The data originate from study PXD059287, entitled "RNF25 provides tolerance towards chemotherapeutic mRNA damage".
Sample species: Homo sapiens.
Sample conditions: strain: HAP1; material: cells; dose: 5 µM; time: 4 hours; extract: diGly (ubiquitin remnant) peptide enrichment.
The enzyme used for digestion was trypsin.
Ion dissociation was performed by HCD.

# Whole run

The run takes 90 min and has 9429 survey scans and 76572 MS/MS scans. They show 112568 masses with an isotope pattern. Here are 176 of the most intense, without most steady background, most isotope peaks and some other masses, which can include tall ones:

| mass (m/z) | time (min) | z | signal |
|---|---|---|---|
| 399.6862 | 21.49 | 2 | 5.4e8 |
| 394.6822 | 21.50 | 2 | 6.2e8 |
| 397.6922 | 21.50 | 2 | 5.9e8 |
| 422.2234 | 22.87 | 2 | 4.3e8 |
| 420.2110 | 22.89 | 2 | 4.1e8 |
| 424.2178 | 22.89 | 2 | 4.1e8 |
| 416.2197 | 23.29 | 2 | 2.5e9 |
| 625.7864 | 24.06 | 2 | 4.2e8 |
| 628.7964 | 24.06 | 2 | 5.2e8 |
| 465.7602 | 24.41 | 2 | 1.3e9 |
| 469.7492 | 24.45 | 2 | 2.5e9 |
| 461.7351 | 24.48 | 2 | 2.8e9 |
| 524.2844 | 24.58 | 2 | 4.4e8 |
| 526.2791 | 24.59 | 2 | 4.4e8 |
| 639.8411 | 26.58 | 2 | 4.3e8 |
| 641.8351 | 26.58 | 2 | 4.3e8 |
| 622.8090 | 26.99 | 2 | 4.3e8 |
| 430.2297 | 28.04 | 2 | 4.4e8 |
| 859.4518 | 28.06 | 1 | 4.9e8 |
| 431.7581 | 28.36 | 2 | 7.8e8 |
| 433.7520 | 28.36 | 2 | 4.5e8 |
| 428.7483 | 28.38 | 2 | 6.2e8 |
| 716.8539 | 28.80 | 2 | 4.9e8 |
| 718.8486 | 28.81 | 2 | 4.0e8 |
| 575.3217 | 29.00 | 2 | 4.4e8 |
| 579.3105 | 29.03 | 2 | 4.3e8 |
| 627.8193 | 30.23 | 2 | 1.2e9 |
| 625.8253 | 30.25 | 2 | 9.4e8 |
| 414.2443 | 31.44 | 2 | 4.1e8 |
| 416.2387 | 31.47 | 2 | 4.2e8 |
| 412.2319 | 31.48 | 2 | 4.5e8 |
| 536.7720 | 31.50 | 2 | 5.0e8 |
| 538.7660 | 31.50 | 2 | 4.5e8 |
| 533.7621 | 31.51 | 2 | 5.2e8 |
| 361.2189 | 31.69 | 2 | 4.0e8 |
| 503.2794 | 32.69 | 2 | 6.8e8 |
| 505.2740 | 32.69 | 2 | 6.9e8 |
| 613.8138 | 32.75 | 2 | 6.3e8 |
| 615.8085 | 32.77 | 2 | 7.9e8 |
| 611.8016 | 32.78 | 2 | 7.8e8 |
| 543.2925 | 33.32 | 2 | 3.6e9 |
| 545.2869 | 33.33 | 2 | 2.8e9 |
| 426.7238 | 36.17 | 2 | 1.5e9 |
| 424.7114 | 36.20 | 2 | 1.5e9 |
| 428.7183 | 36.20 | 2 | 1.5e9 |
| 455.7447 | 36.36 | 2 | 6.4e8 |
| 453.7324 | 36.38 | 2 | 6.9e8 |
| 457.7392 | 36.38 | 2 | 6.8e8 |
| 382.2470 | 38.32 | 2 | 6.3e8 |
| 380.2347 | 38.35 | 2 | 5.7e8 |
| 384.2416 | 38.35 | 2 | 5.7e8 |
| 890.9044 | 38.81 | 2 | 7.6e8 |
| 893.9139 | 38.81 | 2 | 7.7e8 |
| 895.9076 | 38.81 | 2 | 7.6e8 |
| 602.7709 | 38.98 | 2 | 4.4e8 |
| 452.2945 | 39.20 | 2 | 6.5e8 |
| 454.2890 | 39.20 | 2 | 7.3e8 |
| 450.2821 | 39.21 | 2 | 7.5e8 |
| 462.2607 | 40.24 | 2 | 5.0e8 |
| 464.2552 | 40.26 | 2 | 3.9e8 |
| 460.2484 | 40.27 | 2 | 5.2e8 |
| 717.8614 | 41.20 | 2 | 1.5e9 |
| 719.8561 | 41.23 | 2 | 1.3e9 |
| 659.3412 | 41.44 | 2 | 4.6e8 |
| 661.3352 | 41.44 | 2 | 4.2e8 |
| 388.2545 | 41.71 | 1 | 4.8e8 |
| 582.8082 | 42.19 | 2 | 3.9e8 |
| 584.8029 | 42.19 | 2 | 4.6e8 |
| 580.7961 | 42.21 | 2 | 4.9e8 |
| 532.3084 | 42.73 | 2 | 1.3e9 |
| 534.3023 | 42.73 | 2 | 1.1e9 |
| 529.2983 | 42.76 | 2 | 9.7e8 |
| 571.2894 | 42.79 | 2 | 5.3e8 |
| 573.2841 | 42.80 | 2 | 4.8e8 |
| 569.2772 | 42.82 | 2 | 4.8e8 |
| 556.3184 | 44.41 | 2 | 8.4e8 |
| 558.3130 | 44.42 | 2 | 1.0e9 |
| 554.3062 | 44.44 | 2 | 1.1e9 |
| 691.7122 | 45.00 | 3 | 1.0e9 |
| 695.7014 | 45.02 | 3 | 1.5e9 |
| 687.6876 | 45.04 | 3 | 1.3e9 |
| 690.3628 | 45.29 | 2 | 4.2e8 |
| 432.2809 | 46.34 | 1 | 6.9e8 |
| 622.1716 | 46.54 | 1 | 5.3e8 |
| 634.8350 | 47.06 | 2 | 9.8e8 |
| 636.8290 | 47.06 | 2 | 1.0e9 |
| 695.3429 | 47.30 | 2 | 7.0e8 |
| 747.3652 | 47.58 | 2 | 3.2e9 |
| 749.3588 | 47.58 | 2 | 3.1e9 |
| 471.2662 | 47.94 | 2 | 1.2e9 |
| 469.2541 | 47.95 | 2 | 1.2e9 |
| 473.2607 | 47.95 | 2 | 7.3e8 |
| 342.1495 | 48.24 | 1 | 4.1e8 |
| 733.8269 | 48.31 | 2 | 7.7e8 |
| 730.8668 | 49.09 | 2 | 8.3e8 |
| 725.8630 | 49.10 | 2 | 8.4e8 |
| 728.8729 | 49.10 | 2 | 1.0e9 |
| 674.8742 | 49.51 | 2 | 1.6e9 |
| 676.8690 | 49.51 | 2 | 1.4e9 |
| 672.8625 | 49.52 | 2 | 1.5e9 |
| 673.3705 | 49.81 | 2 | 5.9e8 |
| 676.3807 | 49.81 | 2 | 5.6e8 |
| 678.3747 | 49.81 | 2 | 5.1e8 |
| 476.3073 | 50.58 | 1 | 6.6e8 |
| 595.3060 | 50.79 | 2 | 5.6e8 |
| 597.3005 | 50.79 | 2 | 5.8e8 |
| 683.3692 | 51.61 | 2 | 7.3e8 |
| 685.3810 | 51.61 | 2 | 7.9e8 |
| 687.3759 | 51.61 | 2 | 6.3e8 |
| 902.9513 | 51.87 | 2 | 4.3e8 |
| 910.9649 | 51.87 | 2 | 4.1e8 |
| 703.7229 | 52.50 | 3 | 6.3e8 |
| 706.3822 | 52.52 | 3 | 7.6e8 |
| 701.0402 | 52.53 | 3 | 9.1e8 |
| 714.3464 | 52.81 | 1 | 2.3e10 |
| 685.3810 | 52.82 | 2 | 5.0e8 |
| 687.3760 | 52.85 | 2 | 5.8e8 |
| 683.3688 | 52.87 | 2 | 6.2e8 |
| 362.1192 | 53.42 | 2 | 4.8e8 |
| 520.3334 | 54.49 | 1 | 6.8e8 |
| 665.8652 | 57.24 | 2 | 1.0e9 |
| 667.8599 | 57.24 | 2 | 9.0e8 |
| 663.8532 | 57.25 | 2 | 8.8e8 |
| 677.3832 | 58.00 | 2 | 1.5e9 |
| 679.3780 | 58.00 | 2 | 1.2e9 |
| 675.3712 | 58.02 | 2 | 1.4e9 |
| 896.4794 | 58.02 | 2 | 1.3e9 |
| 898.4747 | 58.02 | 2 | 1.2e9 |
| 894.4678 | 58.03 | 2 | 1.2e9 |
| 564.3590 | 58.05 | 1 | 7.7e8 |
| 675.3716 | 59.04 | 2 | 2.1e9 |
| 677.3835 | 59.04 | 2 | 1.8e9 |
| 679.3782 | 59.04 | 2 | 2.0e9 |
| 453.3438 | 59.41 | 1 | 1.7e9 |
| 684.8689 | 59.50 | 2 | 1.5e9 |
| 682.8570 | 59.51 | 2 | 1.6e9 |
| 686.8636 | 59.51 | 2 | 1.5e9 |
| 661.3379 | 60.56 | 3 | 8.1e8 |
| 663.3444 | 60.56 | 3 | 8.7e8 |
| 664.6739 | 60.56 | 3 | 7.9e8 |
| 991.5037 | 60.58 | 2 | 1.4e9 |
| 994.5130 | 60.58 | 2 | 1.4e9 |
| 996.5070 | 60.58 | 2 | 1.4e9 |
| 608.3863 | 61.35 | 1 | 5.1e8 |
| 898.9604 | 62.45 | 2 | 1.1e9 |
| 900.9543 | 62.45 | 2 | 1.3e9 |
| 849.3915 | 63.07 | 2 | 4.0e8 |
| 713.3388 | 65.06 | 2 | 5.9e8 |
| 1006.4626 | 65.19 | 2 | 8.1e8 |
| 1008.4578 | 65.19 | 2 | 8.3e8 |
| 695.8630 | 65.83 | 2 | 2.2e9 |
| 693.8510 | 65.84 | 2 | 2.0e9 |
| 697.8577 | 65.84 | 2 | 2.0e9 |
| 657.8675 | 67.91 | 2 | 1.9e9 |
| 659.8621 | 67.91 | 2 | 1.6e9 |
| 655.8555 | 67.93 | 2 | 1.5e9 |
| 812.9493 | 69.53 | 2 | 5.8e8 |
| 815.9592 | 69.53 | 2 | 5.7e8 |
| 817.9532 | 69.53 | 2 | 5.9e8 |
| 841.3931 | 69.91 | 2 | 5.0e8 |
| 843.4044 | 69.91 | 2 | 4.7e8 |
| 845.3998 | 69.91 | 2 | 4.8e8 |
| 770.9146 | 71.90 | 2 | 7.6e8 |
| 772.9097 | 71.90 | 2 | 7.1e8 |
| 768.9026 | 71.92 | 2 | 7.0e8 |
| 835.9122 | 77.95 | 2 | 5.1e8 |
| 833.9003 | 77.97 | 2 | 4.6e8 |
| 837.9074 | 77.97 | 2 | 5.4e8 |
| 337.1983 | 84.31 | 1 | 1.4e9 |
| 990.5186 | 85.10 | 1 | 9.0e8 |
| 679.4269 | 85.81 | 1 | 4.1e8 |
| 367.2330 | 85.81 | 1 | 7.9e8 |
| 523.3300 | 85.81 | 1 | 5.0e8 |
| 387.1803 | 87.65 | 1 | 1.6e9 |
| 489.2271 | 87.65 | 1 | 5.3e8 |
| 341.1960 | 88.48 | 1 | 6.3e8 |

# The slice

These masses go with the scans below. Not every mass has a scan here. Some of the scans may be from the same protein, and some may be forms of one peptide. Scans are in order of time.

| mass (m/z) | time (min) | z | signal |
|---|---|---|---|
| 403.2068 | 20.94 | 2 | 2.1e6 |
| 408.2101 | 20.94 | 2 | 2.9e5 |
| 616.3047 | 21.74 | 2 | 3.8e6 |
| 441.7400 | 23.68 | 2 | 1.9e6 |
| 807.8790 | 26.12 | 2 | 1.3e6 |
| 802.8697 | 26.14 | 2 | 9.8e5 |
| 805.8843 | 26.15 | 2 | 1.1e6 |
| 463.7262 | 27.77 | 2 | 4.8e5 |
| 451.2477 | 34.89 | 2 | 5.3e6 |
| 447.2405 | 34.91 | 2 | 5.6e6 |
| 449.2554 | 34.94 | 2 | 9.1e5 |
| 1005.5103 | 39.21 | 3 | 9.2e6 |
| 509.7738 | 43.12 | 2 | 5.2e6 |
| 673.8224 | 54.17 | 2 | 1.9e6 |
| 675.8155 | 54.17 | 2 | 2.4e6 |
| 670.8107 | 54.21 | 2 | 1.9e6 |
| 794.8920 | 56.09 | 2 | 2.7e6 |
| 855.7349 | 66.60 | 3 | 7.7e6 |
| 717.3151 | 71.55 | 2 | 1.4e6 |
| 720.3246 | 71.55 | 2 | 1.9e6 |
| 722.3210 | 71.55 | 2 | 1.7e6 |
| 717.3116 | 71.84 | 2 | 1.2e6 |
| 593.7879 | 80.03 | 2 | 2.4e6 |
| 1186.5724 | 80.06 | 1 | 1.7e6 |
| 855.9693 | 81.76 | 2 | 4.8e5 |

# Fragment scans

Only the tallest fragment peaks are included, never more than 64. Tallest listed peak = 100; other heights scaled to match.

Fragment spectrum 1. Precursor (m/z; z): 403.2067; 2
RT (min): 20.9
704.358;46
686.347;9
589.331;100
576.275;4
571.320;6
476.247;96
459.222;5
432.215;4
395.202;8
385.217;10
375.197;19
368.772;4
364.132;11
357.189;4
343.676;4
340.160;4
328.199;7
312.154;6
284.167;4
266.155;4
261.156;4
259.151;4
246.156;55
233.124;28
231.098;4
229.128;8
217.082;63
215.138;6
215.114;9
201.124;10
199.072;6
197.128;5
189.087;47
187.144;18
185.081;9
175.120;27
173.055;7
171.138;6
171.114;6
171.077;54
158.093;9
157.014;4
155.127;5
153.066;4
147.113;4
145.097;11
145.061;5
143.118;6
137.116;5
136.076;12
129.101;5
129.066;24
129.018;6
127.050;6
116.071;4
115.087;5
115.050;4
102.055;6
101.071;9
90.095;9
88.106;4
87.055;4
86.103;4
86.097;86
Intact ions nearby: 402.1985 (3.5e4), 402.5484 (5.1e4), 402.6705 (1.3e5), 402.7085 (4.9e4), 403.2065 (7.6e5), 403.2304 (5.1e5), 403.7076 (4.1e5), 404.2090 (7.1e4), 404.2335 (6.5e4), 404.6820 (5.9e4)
Peak assignments: 175.120 is y1 +R | 246.156 is y2 +A | 375.197 is y3 +E | 476.247 is y4 +T | 589.331 is y5 +L | 704.358 is y6 +D | 217.082 is b2 +TD | 158.093 is y1-NH3 | 229.128 is y2-NH3 | 357.189 is y3-H2O | 459.222 is y4-NH3 | 571.320 is y5-H2O | 686.347 is y6-H2O | 343.676 is y6-H2O++ | 199.072 is b2-H2O | 312.154 is b3-H2O | 189.087 is a2 | 187.144 is int LT-CO | 197.128 is int LT-H2O | 215.138 is int LT | 231.098 is int TE | 86.097 is imm. L/I | 102.055 is imm. E
Likeliest peptide: TDLTEAR (very strong)
Protein: Homeobox protein aristaless-like 4 (ALX4, Q9H161) (or a close relative)

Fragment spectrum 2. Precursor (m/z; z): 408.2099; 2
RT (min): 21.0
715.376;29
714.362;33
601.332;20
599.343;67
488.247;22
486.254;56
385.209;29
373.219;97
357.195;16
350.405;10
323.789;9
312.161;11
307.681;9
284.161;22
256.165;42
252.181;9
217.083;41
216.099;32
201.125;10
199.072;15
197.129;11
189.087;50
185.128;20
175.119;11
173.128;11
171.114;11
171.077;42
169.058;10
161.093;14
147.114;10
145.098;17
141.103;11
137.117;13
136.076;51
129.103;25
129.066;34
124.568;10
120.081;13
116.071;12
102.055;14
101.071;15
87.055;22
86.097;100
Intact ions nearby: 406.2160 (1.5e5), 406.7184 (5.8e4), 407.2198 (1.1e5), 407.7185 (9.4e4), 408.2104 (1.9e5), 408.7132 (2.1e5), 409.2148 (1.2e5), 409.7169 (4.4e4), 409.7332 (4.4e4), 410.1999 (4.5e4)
Compared with scan 1, this peptide measures about 10.01 Da heavier. Shared peaks include scan 1's b2. Moved by the same mass: that scan's y1 to 185.128, y2 to 256.165, y3 to 385.209, y4 to 486.254, y5 to 599.343.
Peak assignments: 185.128 is y1 +R[Label:13C(6)15N(4)] | 256.165 is y2 +A | 385.209 is y3 +E | 486.254 is y4 +T | 599.343 is y5 +L | 714.362 is y6 +D | 217.083 is b2 +TD | 199.072 is b2-H2O | 312.161 is b3-H2O | 189.087 is a2 | 86.097 is imm. L/I | 102.055 is imm. E
Likeliest peptide: TDLTEAR[Label:13C(6)15N(4)] (very strong)
Protein: Homeobox protein aristaless-like 4 (ALX4, Q9H161) (or a close relative)

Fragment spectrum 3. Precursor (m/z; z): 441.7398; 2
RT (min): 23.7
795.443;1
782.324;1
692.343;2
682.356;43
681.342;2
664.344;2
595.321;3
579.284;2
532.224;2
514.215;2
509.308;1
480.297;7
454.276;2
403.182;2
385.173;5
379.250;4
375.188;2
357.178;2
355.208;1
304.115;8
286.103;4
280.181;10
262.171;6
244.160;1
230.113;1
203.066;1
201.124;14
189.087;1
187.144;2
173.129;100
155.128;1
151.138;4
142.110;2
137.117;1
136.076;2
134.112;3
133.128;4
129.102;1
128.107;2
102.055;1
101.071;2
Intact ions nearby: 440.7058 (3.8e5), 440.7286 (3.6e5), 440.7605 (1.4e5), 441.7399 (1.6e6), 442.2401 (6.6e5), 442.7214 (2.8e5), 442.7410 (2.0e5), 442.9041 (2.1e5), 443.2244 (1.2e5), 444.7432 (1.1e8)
Peak assignments: 151.138 is y1 +K[Label:2H(4)] | 280.181 is y2 +E | 379.250 is y3 +V | 480.297 is y4 +T | 595.321 is y5 +D | 682.356 is y6 +S | 795.443 is y7 +L | 201.124 is b2 +SL | 403.182 is b4 +SD | 133.128 is y1-H2O | 134.112 is y1-NH3 | 262.171 is y2-H2O | 664.344 is y6-H2O | 385.173 is b4-H2O | 173.129 is a2 | 375.188 is a4 | 203.066 is int SD | 286.103 is int SDT-H2O | 304.115 is int SDT | 102.055 is imm. E
Likeliest peptide: SLSDTVEK[Label:2H(4)] (very strong)
Protein: Dynactin subunit 1 (DCTN1, Q14203)

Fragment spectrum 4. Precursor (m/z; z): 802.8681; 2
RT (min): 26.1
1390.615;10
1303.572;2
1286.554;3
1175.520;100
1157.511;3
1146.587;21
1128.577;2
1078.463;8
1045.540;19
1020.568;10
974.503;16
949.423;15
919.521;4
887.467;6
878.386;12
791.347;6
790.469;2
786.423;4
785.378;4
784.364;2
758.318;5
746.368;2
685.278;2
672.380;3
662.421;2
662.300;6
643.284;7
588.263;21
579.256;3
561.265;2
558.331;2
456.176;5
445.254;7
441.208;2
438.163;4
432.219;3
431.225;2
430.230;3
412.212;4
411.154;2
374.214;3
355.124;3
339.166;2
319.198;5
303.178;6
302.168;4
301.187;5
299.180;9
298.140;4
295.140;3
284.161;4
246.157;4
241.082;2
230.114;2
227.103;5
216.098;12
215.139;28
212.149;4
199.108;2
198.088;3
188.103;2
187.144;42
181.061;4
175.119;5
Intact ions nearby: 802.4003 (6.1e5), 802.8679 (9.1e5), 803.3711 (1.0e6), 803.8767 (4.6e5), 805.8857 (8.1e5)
Peak assignments: 175.119 is y1 +R | 303.178 is y2 +Q | 432.219 is y3 +E | 561.265 is y4 +E | 791.347 is y6 +ET | 878.386 is y7 +S | 949.423 is y8 +A | 1078.463 is y9 +E | 1175.520 is y10 +P | 588.263 is y10++ | 1303.572 is y11 +Q | 1390.615 is y12 +S | 215.139 is b2 +TL | 302.168 is b3 +S | 430.230 is b4 +Q | 1157.511 is y10-H2O | 579.256 is y10-H2O++ | 1286.554 is y11-NH3 | 643.284 is y11-H2O++ | 284.161 is b3-H2O | 187.144 is a2 | 188.103 is int SQ-CO | 198.088 is int SQ-H2O | 199.108 is int PE-CO | 216.098 is int SQ | 227.103 is int PE | 298.140 is int PEA
Likeliest peptide: TLSQPEASETEEQR (strong)
Protein: Centrosomal protein of 72 kDa (CEP72, Q9P209)

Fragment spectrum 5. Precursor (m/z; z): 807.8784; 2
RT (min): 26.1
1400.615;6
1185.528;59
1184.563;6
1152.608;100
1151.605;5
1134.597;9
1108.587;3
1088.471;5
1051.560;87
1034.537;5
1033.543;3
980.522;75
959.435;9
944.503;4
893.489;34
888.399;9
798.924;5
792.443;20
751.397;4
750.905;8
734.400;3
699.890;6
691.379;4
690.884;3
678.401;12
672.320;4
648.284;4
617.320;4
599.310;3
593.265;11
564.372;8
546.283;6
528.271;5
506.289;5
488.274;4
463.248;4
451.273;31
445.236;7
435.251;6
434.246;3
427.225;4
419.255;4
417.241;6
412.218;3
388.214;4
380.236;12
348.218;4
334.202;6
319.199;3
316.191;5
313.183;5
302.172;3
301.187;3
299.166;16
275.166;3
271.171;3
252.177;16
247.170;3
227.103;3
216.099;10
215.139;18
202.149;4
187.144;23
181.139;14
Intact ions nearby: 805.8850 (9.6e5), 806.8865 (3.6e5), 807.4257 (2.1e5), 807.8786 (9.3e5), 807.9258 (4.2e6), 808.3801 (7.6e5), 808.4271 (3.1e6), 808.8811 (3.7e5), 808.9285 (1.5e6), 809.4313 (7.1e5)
Compared with scan 4, the neutral mass is about 10.02 Da heavier. Shared peaks include that scan's b2 and b3. Moved by the same mass, divided by the ion's charge: scan 4's y7 to 888.399, y8 to 959.435, y9 to 1088.471, y10 to 1185.528, y10++ to 593.265.
Peak assignments: 313.183 is y2 +QR[Label:13C(6)15N(4)] | 672.320 is y5 +TEE | 888.399 is y7 +SE | 959.435 is y8 +A | 1088.471 is y9 +E | 1185.528 is y10 +P | 593.265 is y10++ | 1400.615 is y12 +SQ | 215.139 is b2 +TL | 302.172 is b3 +S | 648.284 is y11-H2O++ | 412.218 is b4-H2O | 187.144 is a2
Likeliest peptide: TLSQPEASETEEQR[Label:13C(6)15N(4)] (very strong)
Protein: Centrosomal protein of 72 kDa (CEP72, Q9P209)

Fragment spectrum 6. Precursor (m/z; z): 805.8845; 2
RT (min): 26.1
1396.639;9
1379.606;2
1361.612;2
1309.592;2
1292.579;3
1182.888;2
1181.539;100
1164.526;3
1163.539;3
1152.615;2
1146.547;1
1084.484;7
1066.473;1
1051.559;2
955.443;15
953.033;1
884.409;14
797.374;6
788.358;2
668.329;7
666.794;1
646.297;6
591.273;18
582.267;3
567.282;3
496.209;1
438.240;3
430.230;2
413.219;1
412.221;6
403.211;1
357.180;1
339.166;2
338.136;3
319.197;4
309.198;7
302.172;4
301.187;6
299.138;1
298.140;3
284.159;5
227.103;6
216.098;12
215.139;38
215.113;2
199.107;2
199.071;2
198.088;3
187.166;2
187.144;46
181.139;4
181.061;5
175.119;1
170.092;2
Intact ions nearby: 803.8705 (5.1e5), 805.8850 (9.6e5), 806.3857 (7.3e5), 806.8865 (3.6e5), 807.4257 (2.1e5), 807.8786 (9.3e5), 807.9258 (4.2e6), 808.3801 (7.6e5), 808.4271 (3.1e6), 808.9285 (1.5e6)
Against scan 4, this peptide measures about 6.03 Da heavier. Shared peaks include that scan's b2, b3 and b4. Shifted by that mass: scan 4's y6 to 797.374, y7 to 884.409, y8 to 955.443, y9 to 1084.484, y10 to 1181.539.
Peak assignments: 181.139 is y1 +R[Label:13C(6)] | 309.198 is y2 +Q | 438.240 is y3 +E | 567.282 is y4 +E | 668.329 is y5 +T | 797.374 is y6 +E | 884.409 is y7 +S | 955.443 is y8 +A | 1084.484 is y9 +E | 1181.539 is y10 +P | 591.273 is y10++ | 1309.592 is y11 +Q | 1396.639 is y12 +S | 215.139 is b2 +TL | 302.172 is b3 +S | 430.230 is b4 +Q | 1066.473 is y9-H2O | 582.267 is y10-H2O++ | 1292.579 is y11-NH3 | 646.297 is y11-H2O++ | 1379.606 is y12-NH3 | 284.159 is b3-H2O | 412.221 is b4-H2O | 187.144 is a2 | 198.088 is int SQ-H2O | 199.107 is int PE-CO | 216.098 is int SQ | 227.103 is int PE | 298.140 is int PEA
Likeliest peptide: TLSQPEASETEEQR[Label:13C(6)] (very strong)
Protein: Centrosomal protein of 72 kDa (CEP72, Q9P209)

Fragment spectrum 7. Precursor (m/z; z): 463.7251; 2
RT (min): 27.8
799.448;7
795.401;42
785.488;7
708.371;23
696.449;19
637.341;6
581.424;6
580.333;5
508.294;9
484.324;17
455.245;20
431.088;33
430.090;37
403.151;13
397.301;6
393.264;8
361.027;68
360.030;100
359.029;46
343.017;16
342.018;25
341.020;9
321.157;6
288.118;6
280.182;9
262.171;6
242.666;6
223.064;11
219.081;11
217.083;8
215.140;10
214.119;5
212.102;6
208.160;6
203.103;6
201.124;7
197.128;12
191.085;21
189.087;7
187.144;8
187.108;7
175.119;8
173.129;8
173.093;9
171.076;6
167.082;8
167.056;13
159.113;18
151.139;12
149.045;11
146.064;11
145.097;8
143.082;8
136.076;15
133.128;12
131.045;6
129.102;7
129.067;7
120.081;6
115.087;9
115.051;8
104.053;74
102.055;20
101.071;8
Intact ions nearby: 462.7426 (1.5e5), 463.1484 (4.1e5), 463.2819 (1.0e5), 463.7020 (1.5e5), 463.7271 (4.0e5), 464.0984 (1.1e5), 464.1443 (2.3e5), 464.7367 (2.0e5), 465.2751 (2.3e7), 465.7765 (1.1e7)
Peak assignments: 151.139 is y1 +K[Label:2H(4)] | 280.182 is y2 +E | 393.264 is y3 +I | 508.294 is y4 +D | 637.341 is y5 +E | 708.371 is y6 +A | 795.401 is y7 +S | 219.081 is b2 +MS | 133.128 is y1-H2O | 262.171 is y2-H2O | 191.085 is a2 | 288.118 is int SAE | 102.055 is imm. E | 104.053 is imm. M
Likeliest peptide: MSAEDIEK[Label:2H(4)] (very strong)
Protein: Malignant T-cell-amplified sequence 1 (MCTS1, Q9ULC4) (or a close relative)

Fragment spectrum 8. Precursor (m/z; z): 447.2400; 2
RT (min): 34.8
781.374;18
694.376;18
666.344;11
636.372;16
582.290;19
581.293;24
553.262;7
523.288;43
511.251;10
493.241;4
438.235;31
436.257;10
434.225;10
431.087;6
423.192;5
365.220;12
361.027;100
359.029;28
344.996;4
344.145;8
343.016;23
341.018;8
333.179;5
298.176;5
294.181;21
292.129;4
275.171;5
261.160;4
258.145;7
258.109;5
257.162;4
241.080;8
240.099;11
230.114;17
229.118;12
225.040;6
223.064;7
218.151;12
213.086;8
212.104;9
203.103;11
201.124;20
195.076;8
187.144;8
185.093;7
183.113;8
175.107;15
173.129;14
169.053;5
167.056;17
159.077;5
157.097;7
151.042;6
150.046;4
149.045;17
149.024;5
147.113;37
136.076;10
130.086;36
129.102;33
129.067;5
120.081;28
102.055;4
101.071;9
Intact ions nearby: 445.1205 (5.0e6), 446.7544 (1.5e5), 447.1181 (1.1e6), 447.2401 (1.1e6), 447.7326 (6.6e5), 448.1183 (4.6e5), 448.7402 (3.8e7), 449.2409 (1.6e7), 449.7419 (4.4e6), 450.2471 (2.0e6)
Peak assignments: 147.113 is y1 +K | 294.181 is y2 +F | 365.220 is y3 +A | 436.257 is y4 +A | 523.288 is y5 +S | 636.372 is y6 +I | 258.109 is b2 +QE | 129.102 is y1-H2O | 130.086 is y1-NH3 | 240.099 is b2-H2O | 241.080 is b2-NH3 | 511.251 is b5-H2O | 582.290 is b6-H2O | 101.071 is a1 | 230.114 is a2 | 438.235 is prec-H2O++ | 102.055 is imm. E | 120.081 is imm. F
Likeliest peptide: QEISAAFK (very strong)
Protein: Annexin A5 (ANXA5, P08758)

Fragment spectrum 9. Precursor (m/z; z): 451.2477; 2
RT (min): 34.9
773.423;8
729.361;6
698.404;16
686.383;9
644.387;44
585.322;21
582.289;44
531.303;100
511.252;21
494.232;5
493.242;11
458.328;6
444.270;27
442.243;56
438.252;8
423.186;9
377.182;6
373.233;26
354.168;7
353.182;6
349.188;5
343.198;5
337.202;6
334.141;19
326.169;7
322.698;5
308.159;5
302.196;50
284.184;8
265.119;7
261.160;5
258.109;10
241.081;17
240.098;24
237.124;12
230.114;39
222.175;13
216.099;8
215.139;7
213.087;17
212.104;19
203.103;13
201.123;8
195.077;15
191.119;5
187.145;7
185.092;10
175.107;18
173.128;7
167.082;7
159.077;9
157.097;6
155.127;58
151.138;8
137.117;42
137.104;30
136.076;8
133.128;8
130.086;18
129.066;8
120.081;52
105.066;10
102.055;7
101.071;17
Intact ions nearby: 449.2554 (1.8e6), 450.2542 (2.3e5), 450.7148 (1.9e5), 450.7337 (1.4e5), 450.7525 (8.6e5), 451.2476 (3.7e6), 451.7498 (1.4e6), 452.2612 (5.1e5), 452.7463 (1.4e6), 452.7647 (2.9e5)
Relative to scan 8, this peptide measures about 8.02 Da heavier. Recurring here: scan 8's b2. Shifted by that mass: scan 8's y1 to 155.127, y2 to 302.196, y3 to 373.233, y4 to 444.270, y5 to 531.303.
Peak assignments: 155.127 is y1 +K[Label:13C(6)15N(2)] | 302.196 is y2 +F | 373.233 is y3 +A | 444.270 is y4 +A | 531.303 is y5 +S | 644.387 is y6 +I | 322.698 is y6++ | 773.423 is y7 +E | 258.109 is b2 +QE | 137.117 is y1-H2O | 284.184 is y2-H2O | 240.098 is b2-H2O | 241.081 is b2-NH3 | 353.182 is b3-H2O | 354.168 is b3-NH3 | 511.252 is b5-H2O | 582.289 is b6-H2O | 729.361 is b7-H2O | 101.071 is a1 | 230.114 is a2 | 343.198 is a3 | 442.243 is prec-H2O++ | 159.077 is int SA | 173.128 is int IS-CO | 201.123 is int IS | 377.182 is int SAAF | 102.055 is imm. E | 120.081 is imm. F
Likeliest peptide: QEISAAFK[Label:13C(6)15N(2)] (very strong)
Protein: Annexin A5 (ANXA5, P08758)

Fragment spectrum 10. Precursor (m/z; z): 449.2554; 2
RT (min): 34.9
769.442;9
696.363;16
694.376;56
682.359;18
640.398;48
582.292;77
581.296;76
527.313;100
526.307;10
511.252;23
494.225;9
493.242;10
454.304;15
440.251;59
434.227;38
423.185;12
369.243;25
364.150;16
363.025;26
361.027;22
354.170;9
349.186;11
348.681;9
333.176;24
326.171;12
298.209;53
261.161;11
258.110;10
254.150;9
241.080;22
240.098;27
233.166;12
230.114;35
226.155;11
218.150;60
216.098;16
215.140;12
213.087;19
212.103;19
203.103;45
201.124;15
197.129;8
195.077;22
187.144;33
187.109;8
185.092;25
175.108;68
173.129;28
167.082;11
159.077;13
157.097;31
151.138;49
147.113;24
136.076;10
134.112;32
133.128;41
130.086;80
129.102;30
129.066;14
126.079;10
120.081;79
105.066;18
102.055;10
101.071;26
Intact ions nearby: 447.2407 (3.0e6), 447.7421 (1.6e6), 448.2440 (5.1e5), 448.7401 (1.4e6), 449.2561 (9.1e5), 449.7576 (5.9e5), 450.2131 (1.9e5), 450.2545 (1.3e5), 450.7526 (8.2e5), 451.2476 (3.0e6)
Against scan 8, this peptide measures about 4.03 Da heavier. Recurring here: that scan's b2. Shifted by that mass: scan 8's y1 to 151.138, y2 to 298.209, y3 to 369.243, y5 to 527.313, y6 to 640.398.
Peak assignments: 151.138 is y1 +K[Label:2H(4)] | 298.209 is y2 +F | 369.243 is y3 +A | 527.313 is y5 +SA | 640.398 is y6 +I | 769.442 is y7 +E | 258.110 is b2 +QE | 133.128 is y1-H2O | 134.112 is y1-NH3 | 240.098 is b2-H2O | 241.080 is b2-NH3 | 354.170 is b3-NH3 | 511.252 is b5-H2O | 582.292 is b6-H2O | 101.071 is a1 | 230.114 is a2 | 440.251 is prec-H2O++ | 102.055 is imm. E | 120.081 is imm. F
Likeliest peptide: QEISAAFK[Label:2H(4)] (very strong)
Protein: Annexin A5 (ANXA5, P08758)

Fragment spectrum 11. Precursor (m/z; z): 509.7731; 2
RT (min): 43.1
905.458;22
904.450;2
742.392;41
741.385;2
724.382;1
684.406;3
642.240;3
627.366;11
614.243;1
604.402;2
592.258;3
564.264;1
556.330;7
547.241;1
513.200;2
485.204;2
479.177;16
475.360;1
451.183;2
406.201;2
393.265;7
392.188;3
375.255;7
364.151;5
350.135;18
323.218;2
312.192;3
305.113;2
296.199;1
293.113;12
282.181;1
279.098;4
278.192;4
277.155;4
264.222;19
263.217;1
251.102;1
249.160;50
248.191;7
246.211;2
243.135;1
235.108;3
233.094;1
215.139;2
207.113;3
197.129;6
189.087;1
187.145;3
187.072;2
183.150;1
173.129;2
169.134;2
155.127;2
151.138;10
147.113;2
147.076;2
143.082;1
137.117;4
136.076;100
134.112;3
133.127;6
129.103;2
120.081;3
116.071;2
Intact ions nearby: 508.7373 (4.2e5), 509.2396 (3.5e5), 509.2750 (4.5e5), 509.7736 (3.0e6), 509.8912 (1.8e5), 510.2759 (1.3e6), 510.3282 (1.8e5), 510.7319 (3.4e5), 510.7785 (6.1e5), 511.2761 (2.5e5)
Peak assignments: 151.138 is y1 +K[Label:2H(4)] | 264.222 is y2 +L | 393.265 is y3 +E | 556.330 is y4 +Y | 627.366 is y5 +A | 742.392 is y6 +D | 905.458 is y7 +Y | 277.155 is b2 +LY | 133.127 is y1-H2O | 134.112 is y1-NH3 | 246.211 is y2-H2O | 375.255 is y3-H2O | 724.382 is y6-H2O | 249.160 is a2 | 187.072 is int DA | 207.113 is int AY-CO | 215.139 is int EL-CO | 235.108 is int AY | 243.135 is int EL | 251.102 is int YD-CO | 279.098 is int YD | 293.113 is int YE | 350.135 is int YDA | 364.151 is int AYE | 406.201 is int YEL | 479.177 is int DAYE | 513.200 is int YDAY | 136.076 is imm. Y
Likeliest peptide: LYDAYELK[Label:2H(4)] (very strong)
Protein: Annexin A5 (ANXA5, P08758)

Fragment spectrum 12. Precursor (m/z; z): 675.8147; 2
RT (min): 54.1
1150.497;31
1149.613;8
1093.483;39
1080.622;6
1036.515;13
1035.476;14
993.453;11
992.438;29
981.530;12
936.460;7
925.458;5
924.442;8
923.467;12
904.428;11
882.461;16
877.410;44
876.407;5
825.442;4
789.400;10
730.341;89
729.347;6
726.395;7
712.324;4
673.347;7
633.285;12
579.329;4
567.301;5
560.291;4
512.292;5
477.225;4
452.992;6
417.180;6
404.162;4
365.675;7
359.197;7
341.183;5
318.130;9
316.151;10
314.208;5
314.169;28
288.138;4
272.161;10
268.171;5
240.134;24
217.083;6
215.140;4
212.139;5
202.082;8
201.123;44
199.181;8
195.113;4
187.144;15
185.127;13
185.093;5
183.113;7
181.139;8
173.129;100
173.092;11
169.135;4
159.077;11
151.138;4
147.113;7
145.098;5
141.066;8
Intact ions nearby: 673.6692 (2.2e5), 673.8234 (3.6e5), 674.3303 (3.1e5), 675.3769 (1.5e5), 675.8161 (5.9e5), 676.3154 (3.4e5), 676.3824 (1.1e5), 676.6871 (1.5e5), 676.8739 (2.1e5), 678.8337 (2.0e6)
Peak assignments: 185.127 is y1 +R[Label:13C(6)15N(4)] | 314.169 is y2 +E | 633.285 is y5 +GFD | 730.341 is y6 +P | 365.675 is y6++ | 877.410 is y7 +F | 992.438 is y8 +D | 1093.483 is y9 +T | 159.077 is b2 +GT | 359.197 is b4 +VT | 712.324 is y6-H2O | 141.066 is b2-H2O | 240.134 is b3-H2O | 341.183 is b4-H2O | 904.428 is b9-H2O | 316.151 is int VTD | 417.180 is int DFPG
Likeliest peptide: GTVTDFPGFDER[Label:13C(6)15N(4)] (very strong)
Protein: Annexin A5 (ANXA5, P08758)

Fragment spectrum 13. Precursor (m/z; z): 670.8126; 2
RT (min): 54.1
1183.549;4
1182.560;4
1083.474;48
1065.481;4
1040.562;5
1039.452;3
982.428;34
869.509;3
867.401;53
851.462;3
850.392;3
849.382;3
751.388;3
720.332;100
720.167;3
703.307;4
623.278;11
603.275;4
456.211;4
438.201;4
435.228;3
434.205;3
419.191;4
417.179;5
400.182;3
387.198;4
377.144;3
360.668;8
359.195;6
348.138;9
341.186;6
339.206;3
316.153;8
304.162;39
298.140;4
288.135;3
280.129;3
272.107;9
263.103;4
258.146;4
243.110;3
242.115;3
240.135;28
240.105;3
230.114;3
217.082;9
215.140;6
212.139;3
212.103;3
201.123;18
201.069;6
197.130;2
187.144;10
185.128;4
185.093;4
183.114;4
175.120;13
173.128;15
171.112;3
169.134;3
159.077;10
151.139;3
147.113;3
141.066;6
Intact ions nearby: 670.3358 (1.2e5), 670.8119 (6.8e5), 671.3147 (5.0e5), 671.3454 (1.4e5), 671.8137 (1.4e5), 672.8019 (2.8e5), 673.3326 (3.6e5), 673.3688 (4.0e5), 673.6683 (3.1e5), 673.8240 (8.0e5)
Relative to scan 12, the neutral mass is about 10.00 Da lighter. Shared peaks include that scan's b2 and b4. Moved by the same mass, divided by the ion's charge: scan 12's y1 to 175.120, y2 to 304.162, y5 to 623.278, y6 to 720.332, y6++ to 360.668.
Peak assignments: 175.120 is y1 +R | 304.162 is y2 +E | 419.191 is y3 +D | 623.278 is y5 +GF | 720.332 is y6 +P | 360.668 is y6++ | 867.401 is y7 +F | 434.205 is y7++ | 982.428 is y8 +D | 1083.474 is y9 +T | 1182.560 is y10 +V | 159.077 is b2 +GT | 258.146 is b3 +V | 359.195 is b4 +T | 703.307 is y6-NH3 | 849.382 is y7-H2O | 141.066 is b2-H2O | 240.135 is b3-H2O | 341.186 is b4-H2O | 456.211 is b5-H2O | 603.275 is b6-H2O | 173.128 is int TV-CO | 183.114 is int TV-H2O | 201.123 is int TV | 217.082 is int TD | 263.103 is int DF | 298.140 is int VTD-H2O | 316.153 is int VTD | 417.179 is int DFPG
Likeliest peptide: GTVTDFPGFDER (very strong)
Protein: Annexin A5 (ANXA5, P08758)

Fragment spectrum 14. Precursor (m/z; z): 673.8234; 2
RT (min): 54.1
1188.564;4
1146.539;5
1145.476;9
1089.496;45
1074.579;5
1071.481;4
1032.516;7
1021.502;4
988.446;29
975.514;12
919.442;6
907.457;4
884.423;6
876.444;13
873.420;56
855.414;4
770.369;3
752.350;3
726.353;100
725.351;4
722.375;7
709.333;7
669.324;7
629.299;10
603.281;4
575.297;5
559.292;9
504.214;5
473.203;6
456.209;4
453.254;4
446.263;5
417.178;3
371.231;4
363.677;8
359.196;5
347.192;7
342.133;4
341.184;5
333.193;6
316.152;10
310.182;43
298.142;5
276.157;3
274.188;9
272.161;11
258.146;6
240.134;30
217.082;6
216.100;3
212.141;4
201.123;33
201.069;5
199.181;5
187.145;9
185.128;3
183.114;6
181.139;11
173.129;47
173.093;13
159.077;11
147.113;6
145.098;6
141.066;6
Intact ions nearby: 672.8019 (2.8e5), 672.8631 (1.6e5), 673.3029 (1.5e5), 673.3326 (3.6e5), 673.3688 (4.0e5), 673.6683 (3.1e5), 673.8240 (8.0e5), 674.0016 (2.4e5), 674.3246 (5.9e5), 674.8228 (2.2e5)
Compared with scan 13, the neutral mass is about 6.02 Da heavier. The peaks in common include that scan's b2, b3 and b4. Shifted by that mass, divided by the ion's charge: scan 13's y1 to 181.139, y2 to 310.182, y5 to 629.299, y6 to 726.353, y6++ to 363.677.
Peak assignments: 181.139 is y1 +R[Label:13C(6)] | 310.182 is y2 +E | 629.299 is y5 +GFD | 726.353 is y6 +P | 363.677 is y6++ | 873.420 is y7 +F | 988.446 is y8 +D | 1089.496 is y9 +T | 1188.564 is y10 +V | 159.077 is b2 +GT | 258.146 is b3 +V | 359.196 is b4 +T | 855.414 is y7-H2O | 1071.481 is y9-H2O | 141.066 is b2-H2O | 240.134 is b3-H2O | 341.184 is b4-H2O | 456.209 is b5-H2O | 603.281 is b6-H2O | 173.129 is int TV-CO | 183.114 is int TV-H2O | 201.123 is int TV | 217.082 is int TD | 298.142 is int VTD-H2O | 316.152 is int VTD | 417.178 is int DFPG
Likeliest peptide: GTVTDFPGFDER[Label:13C(6)] (very strong)
Protein: Annexin A5 (ANXA5, P08758)

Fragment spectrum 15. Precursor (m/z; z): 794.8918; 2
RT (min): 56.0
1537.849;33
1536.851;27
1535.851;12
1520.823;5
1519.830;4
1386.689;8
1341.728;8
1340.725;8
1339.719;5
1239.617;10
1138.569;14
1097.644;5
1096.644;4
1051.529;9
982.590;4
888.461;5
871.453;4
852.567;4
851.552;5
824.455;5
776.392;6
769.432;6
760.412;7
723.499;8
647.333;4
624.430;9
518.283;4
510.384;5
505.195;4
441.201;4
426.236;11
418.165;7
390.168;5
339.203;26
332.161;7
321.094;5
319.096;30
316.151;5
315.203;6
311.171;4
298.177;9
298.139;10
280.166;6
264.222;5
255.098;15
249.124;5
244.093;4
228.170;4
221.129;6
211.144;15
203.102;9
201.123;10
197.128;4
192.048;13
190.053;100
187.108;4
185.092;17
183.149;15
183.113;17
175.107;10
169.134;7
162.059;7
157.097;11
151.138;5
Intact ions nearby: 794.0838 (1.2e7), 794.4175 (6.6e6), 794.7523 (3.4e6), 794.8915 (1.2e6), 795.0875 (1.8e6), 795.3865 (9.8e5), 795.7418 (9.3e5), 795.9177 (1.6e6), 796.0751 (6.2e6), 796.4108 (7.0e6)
Peak assignments: 518.283 is y4 | 647.333 is y5 +E | 760.412 is y6 +L | 888.461 is y7 +Q | 1051.529 is y8 +Y | 1138.569 is y9 +S | 1239.617 is y10 +T | 1386.689 is y11 +F | 203.102 is b2 +TT | 871.453 is y7-NH3 | 185.092 is b2-H2O | 332.161 is b3-H2O | 175.107 is a2
Likeliest peptide: TTFTSYQLEELEK (very strong)
Protein: Homeobox protein aristaless-like 4 (ALX4, Q9H161)

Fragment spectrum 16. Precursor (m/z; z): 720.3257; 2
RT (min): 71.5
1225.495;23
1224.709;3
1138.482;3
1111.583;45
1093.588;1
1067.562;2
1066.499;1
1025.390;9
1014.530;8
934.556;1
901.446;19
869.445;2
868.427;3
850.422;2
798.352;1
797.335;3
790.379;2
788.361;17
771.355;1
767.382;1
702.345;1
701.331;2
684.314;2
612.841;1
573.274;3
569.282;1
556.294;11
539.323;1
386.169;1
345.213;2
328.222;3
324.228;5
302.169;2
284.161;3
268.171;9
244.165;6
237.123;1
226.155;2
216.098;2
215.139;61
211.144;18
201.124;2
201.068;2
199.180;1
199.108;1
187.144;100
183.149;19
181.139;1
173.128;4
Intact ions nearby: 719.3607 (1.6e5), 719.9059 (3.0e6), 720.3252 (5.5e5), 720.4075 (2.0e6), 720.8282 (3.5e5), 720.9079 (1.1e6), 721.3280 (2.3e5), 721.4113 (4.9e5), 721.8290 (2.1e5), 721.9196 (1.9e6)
Peak assignments: 181.139 is y1 +R[+6.0201] | 268.171 is y2 +S | 569.282 is y4 +WD | 797.335 is y5 +C[+125.0477] | 1025.390 is y6 +C[+125.0477] | 1138.482 is y7 +L | 1225.495 is y8 +S | 215.139 is b2 +TI | 302.169 is b3 +S | 284.161 is b3-H2O | 187.144 is a2 | 173.128 is int IS-CO | 201.124 is int IS
Likeliest peptide: TISLC[+125.0477]C[+125.0477]WDSR[+6.0201] (strong)
Protein: Cleavage stimulation factor subunit 1 (CSTF1, Q05048)

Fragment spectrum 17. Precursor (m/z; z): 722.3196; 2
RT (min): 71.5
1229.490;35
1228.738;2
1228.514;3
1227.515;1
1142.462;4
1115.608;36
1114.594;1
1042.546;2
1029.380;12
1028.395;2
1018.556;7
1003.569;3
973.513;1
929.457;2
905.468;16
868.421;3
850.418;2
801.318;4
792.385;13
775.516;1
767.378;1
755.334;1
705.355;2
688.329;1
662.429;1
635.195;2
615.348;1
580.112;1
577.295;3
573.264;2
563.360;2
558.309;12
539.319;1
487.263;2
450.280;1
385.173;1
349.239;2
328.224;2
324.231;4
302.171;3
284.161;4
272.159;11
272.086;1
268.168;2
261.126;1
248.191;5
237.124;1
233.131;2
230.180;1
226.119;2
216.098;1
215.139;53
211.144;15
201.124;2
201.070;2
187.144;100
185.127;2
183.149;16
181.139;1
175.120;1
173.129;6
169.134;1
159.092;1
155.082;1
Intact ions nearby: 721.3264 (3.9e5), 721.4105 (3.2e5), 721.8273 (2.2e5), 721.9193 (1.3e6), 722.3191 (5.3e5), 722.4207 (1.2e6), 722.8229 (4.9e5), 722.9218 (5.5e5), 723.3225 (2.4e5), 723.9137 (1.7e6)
Against scan 16, this peptide measures about 3.99 Da heavier. The peaks in common include scan 16's b2 and b3. Moved by the same mass: that scan's y1 to 185.127, y2 to 272.159, y4 to 573.264, y5 to 801.318, y6 to 1029.380.
Peak assignments: 185.127 is y1 +R[+10.0083] | 272.159 is y2 +S | 573.264 is y4 +WD | 801.318 is y5 +C[+125.0477] | 1029.380 is y6 +C[+125.0477] | 1142.462 is y7 +L | 1229.490 is y8 +S | 215.139 is b2 +TI | 302.171 is b3 +S | 284.161 is b3-H2O | 187.144 is a2 | 173.129 is int IS-CO | 201.124 is int IS | 159.092 is imm. W
Likeliest peptide: TISLC[+125.0477]C[+125.0477]WDSR[+10.0083] (strong)
Protein: Cleavage stimulation factor subunit 1 (CSTF1, Q05048)

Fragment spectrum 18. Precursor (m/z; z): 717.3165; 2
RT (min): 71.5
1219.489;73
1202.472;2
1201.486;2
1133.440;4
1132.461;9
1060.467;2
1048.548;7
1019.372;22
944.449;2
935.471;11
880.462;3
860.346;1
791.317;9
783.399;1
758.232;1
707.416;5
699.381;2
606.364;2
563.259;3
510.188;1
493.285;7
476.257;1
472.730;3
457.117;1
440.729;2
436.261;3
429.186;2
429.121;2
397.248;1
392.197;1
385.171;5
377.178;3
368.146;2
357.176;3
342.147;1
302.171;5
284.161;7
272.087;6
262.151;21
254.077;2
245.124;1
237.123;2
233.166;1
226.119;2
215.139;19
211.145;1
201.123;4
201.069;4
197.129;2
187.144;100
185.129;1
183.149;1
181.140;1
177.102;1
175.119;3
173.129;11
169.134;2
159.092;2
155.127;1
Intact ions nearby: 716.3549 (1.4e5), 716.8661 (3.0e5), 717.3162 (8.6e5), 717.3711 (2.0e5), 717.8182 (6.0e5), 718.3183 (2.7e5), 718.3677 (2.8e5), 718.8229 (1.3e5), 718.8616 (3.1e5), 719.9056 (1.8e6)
Against scan 16, the neutral mass is about 6.02 Da lighter. Recurring here: scan 16's b2 and b3. Moved by the same mass: that scan's y1 to 175.119, y2 to 262.151, y4 to 563.259, y5 to 791.317, y6 to 1019.372.
Peak assignments: 175.119 is y1 +R | 262.151 is y2 +S | 377.178 is y3 +D | 563.259 is y4 +W | 791.317 is y5 +C[+125.0477] | 1019.372 is y6 +C[+125.0477] | 510.188 is y6++ | 1132.461 is y7 +L | 1219.489 is y8 +S | 215.139 is b2 +TI | 302.171 is b3 +S | 245.124 is y2-NH3 | 1201.486 is y8-H2O | 1202.472 is y8-NH3 | 197.129 is b2-H2O | 284.161 is b3-H2O | 397.248 is b4-H2O | 187.144 is a2 | 173.129 is int IS-CO | 201.123 is int IS | 342.147 is int LC[+125.0477] | 758.232 is int C[+125.0477]C[+125.0477]WD | 159.092 is imm. W
Likeliest peptide: TISLC[+125.0477]C[+125.0477]WDSR (strong)
Protein: Cleavage stimulation factor subunit 1 (CSTF1, Q05048)

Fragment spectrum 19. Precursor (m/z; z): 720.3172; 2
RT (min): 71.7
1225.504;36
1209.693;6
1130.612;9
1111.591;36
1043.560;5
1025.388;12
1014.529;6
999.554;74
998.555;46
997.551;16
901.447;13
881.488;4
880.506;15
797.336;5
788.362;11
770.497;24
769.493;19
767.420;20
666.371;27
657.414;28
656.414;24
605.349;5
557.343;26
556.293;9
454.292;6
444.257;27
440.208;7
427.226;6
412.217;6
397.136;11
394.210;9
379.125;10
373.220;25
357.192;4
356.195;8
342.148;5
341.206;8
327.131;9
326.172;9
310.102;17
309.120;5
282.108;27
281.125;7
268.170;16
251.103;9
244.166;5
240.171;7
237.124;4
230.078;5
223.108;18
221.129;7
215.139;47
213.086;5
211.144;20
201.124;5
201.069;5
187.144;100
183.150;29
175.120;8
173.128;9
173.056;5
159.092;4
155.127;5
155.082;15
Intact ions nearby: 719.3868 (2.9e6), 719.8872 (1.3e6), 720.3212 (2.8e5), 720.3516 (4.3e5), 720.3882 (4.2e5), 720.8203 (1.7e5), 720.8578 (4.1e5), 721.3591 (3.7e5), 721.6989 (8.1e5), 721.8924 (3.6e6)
The same neutral mass and time as scan 16, whose b2, y2, y5, y6 and y8 recur. So it is probably the same peptide, although on its own this scan gives no match.
Peak assignments: none made
Likeliest peptide: unknown

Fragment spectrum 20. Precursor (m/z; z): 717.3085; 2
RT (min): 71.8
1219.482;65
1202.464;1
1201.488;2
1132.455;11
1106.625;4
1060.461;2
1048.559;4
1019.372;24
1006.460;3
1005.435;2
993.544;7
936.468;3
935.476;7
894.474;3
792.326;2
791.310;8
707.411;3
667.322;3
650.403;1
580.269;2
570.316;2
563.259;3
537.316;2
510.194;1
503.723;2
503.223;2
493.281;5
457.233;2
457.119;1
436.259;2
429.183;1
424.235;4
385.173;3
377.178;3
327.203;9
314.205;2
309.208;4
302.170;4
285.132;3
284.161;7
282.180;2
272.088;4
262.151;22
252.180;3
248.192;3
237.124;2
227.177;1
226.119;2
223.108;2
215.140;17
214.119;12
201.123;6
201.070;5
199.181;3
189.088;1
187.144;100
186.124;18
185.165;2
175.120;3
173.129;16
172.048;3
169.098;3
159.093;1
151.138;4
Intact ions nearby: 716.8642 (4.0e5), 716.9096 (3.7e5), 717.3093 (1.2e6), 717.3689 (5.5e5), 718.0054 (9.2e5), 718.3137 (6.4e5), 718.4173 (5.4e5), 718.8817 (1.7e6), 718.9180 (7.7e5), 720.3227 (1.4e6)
Same precursor as scan 18 and at about the same time. Shared peaks include that scan's y2, y3, y4, y5, y6, y6++, y7 and y8.
Peak assignments: 175.120 is y1 +R | 262.151 is y2 +S | 377.178 is y3 +D | 563.259 is y4 +W | 791.310 is y5 +C[+125.0477] | 1019.372 is y6 +C[+125.0477] | 510.194 is y6++ | 1132.455 is y7 +L | 1219.482 is y8 +S | 215.140 is b2 +TI | 302.170 is b3 +S | 1201.488 is y8-H2O | 1202.464 is y8-NH3 | 284.161 is b3-H2O | 187.144 is a2 | 173.129 is int IS-CO | 201.123 is int IS | 429.183 is int SLC[+125.0477] | 457.119 is int C[+125.0477]C[+125.0477] | 159.093 is imm. W
Likeliest peptide: TISLC[+125.0477]C[+125.0477]WDSR (strong)
Protein: Cleavage stimulation factor subunit 1 (CSTF1, Q05048)

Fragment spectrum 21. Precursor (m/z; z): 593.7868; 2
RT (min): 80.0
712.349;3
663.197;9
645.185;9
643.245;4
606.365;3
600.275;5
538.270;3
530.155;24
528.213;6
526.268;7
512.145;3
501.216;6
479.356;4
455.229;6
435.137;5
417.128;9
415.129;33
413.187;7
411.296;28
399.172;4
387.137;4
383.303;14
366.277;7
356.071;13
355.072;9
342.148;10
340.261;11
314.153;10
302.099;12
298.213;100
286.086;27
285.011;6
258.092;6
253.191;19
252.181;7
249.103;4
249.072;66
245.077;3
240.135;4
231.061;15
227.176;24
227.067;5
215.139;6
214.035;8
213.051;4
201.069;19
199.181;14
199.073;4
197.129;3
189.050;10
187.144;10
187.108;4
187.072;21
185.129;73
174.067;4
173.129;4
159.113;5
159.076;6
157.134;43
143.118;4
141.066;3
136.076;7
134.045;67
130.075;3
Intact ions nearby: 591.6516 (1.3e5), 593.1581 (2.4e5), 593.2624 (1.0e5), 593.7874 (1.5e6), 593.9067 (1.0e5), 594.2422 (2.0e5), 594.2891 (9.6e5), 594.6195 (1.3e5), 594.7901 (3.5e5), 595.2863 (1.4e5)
Peak assignments: 134.045 is y1 +D | 249.072 is y2 +D | 435.137 is y4 +GE | 663.197 is y5 +C[+125.0477] | 185.129 is b2 +AL | 298.213 is b3 +L | 411.296 is b4 +L | 231.061 is y2-H2O | 417.128 is y4-H2O | 645.185 is y5-H2O | 157.134 is a2 | 383.303 is a4 | 159.076 is int GE-CO | 187.072 is int GE | 199.181 is int LL-CO | 227.067 is int ED-H2O | 227.176 is int LL | 245.077 is int ED | 258.092 is int C[+125.0477]G-CO | 286.086 is int C[+125.0477]G | 302.099 is int GED | 314.153 is int LC[+125.0477]-CO | 340.261 is int LLL | 342.148 is int LC[+125.0477] | 399.172 is int LC[+125.0477]G | 415.129 is int C[+125.0477]GE | 528.213 is int LC[+125.0477]GE | 530.155 is int C[+125.0477]GED
Likeliest peptide: ALLLLC[+125.0477]GEDD (strong)
Protein: Annexin A5 (ANXA5, P08758)

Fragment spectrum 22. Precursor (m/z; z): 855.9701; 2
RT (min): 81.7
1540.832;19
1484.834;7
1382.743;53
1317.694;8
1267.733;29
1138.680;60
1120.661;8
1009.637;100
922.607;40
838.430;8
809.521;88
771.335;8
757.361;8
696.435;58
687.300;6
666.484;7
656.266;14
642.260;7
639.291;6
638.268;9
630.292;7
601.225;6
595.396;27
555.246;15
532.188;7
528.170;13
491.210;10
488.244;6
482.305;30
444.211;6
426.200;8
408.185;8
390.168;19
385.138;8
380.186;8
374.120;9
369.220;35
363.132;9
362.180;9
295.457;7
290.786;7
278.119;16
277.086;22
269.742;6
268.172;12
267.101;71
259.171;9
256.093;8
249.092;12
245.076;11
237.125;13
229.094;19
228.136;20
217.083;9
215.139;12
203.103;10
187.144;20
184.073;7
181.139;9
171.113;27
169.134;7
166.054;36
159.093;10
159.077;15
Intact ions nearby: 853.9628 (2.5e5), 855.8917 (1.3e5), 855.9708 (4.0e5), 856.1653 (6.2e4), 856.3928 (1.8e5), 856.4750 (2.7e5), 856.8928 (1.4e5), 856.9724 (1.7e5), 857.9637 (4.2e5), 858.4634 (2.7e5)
Peak assignments: 181.139 is y1 +R[Label:13C(6)] | 268.172 is y2 +S | 369.220 is y3 +T | 482.305 is y4 +L | 595.396 is y5 +L | 696.435 is y6 +T | 809.521 is y7 +L | 922.607 is y8 +I | 1009.637 is y9 +S | 1138.680 is y10 +E | 1267.733 is y11 +E | 1382.743 is y12 +D | 1540.832 is y14 +GT | 171.113 is b2 +GL | 228.136 is b3 +G | 444.211 is b5 +TD | 1120.661 is y10-H2O | 426.200 is b5-H2O | 555.246 is b6-H2O | 159.077 is int GT | 187.144 is int LT-CO | 215.139 is int LT | 217.083 is int TD | 245.076 is int DE | 374.120 is int DEE
Likeliest peptide: GLGTDEESILTLLTSR[Label:13C(6)] (very strong)
Protein: Annexin A5 (ANXA5, P08758)

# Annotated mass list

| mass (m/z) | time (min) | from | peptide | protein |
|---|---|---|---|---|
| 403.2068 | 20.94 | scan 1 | TDLTEAR | ALX4 (or a close relative) |
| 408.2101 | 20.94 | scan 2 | TDLTEAR[Label:13C(6)15N(4)] | ALX4 (or a close relative) |
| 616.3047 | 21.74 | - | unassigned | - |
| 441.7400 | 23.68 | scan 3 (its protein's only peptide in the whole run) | SLSDTVEK[Label:2H(4)] | DCTN1 (rests on one peptide) |
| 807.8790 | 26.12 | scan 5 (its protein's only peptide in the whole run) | TLSQPEASETEEQR[Label:13C(6)15N(4)] | CEP72 (rests on one peptide) |
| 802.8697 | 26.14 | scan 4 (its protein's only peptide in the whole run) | TLSQPEASETEEQR | CEP72 (rests on one peptide) |
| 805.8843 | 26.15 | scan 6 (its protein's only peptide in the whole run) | TLSQPEASETEEQR[Label:13C(6)] | CEP72 (rests on one peptide) |
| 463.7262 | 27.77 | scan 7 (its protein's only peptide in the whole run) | MSAEDIEK[Label:2H(4)] | MCTS1 (or a close relative) (rests on one peptide) |
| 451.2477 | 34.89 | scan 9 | QEISAAFK[Label:13C(6)15N(2)] | ANXA5 |
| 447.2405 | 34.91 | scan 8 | QEISAAFK | ANXA5 |
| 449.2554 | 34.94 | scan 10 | QEISAAFK[Label:2H(4)] | ANXA5 |
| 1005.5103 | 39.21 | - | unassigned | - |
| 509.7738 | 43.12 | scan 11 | LYDAYELK[Label:2H(4)] | ANXA5 |
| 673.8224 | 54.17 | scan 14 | GTVTDFPGFDER[Label:13C(6)] | ANXA5 |
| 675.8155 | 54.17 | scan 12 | GTVTDFPGFDER[Label:13C(6)15N(4)] | ANXA5 |
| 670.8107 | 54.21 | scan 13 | GTVTDFPGFDER | ANXA5 |
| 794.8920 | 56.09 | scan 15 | TTFTSYQLEELEK | ALX4 |
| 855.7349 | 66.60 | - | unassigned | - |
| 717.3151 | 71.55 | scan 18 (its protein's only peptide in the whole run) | TISLC[+125.0477]C[+125.0477]WDSR | CSTF1 (rests on one peptide) |
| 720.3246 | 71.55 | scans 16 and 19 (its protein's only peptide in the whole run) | TISLC[+125.0477]C[+125.0477]WDSR[+6.0201] | CSTF1 (rests on one peptide) |
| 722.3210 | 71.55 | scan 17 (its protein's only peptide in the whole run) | TISLC[+125.0477]C[+125.0477]WDSR[+10.0083] | CSTF1 (rests on one peptide) |
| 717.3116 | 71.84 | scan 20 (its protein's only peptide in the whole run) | TISLC[+125.0477]C[+125.0477]WDSR | CSTF1 (rests on one peptide) |
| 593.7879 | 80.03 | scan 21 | ALLLLC[+125.0477]GEDD | ANXA5 |
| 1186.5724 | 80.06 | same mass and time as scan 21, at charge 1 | ALLLLC[+125.0477]GEDD | ANXA5 |
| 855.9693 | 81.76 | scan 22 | GLGTDEESILTLLTSR[Label:13C(6)] | ANXA5 |

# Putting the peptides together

- Scans 1, 2 and 15: 2 peptides of Homeobox protein aristaless-like 4 (ALX4, Q9H161). These scans cover residues 219-231 and 251-257 of its 411 residues. 1 of the peptides could also come from a close relative.
- Scans 8, 9, 10, 11, 12, 13, 14, 21 and 22: 5 peptides of Annexin A5 (ANXA5, P08758). These scans cover residues 7-18, 30-45, 51-58, 90-97 and 311-320 of its 320 residues.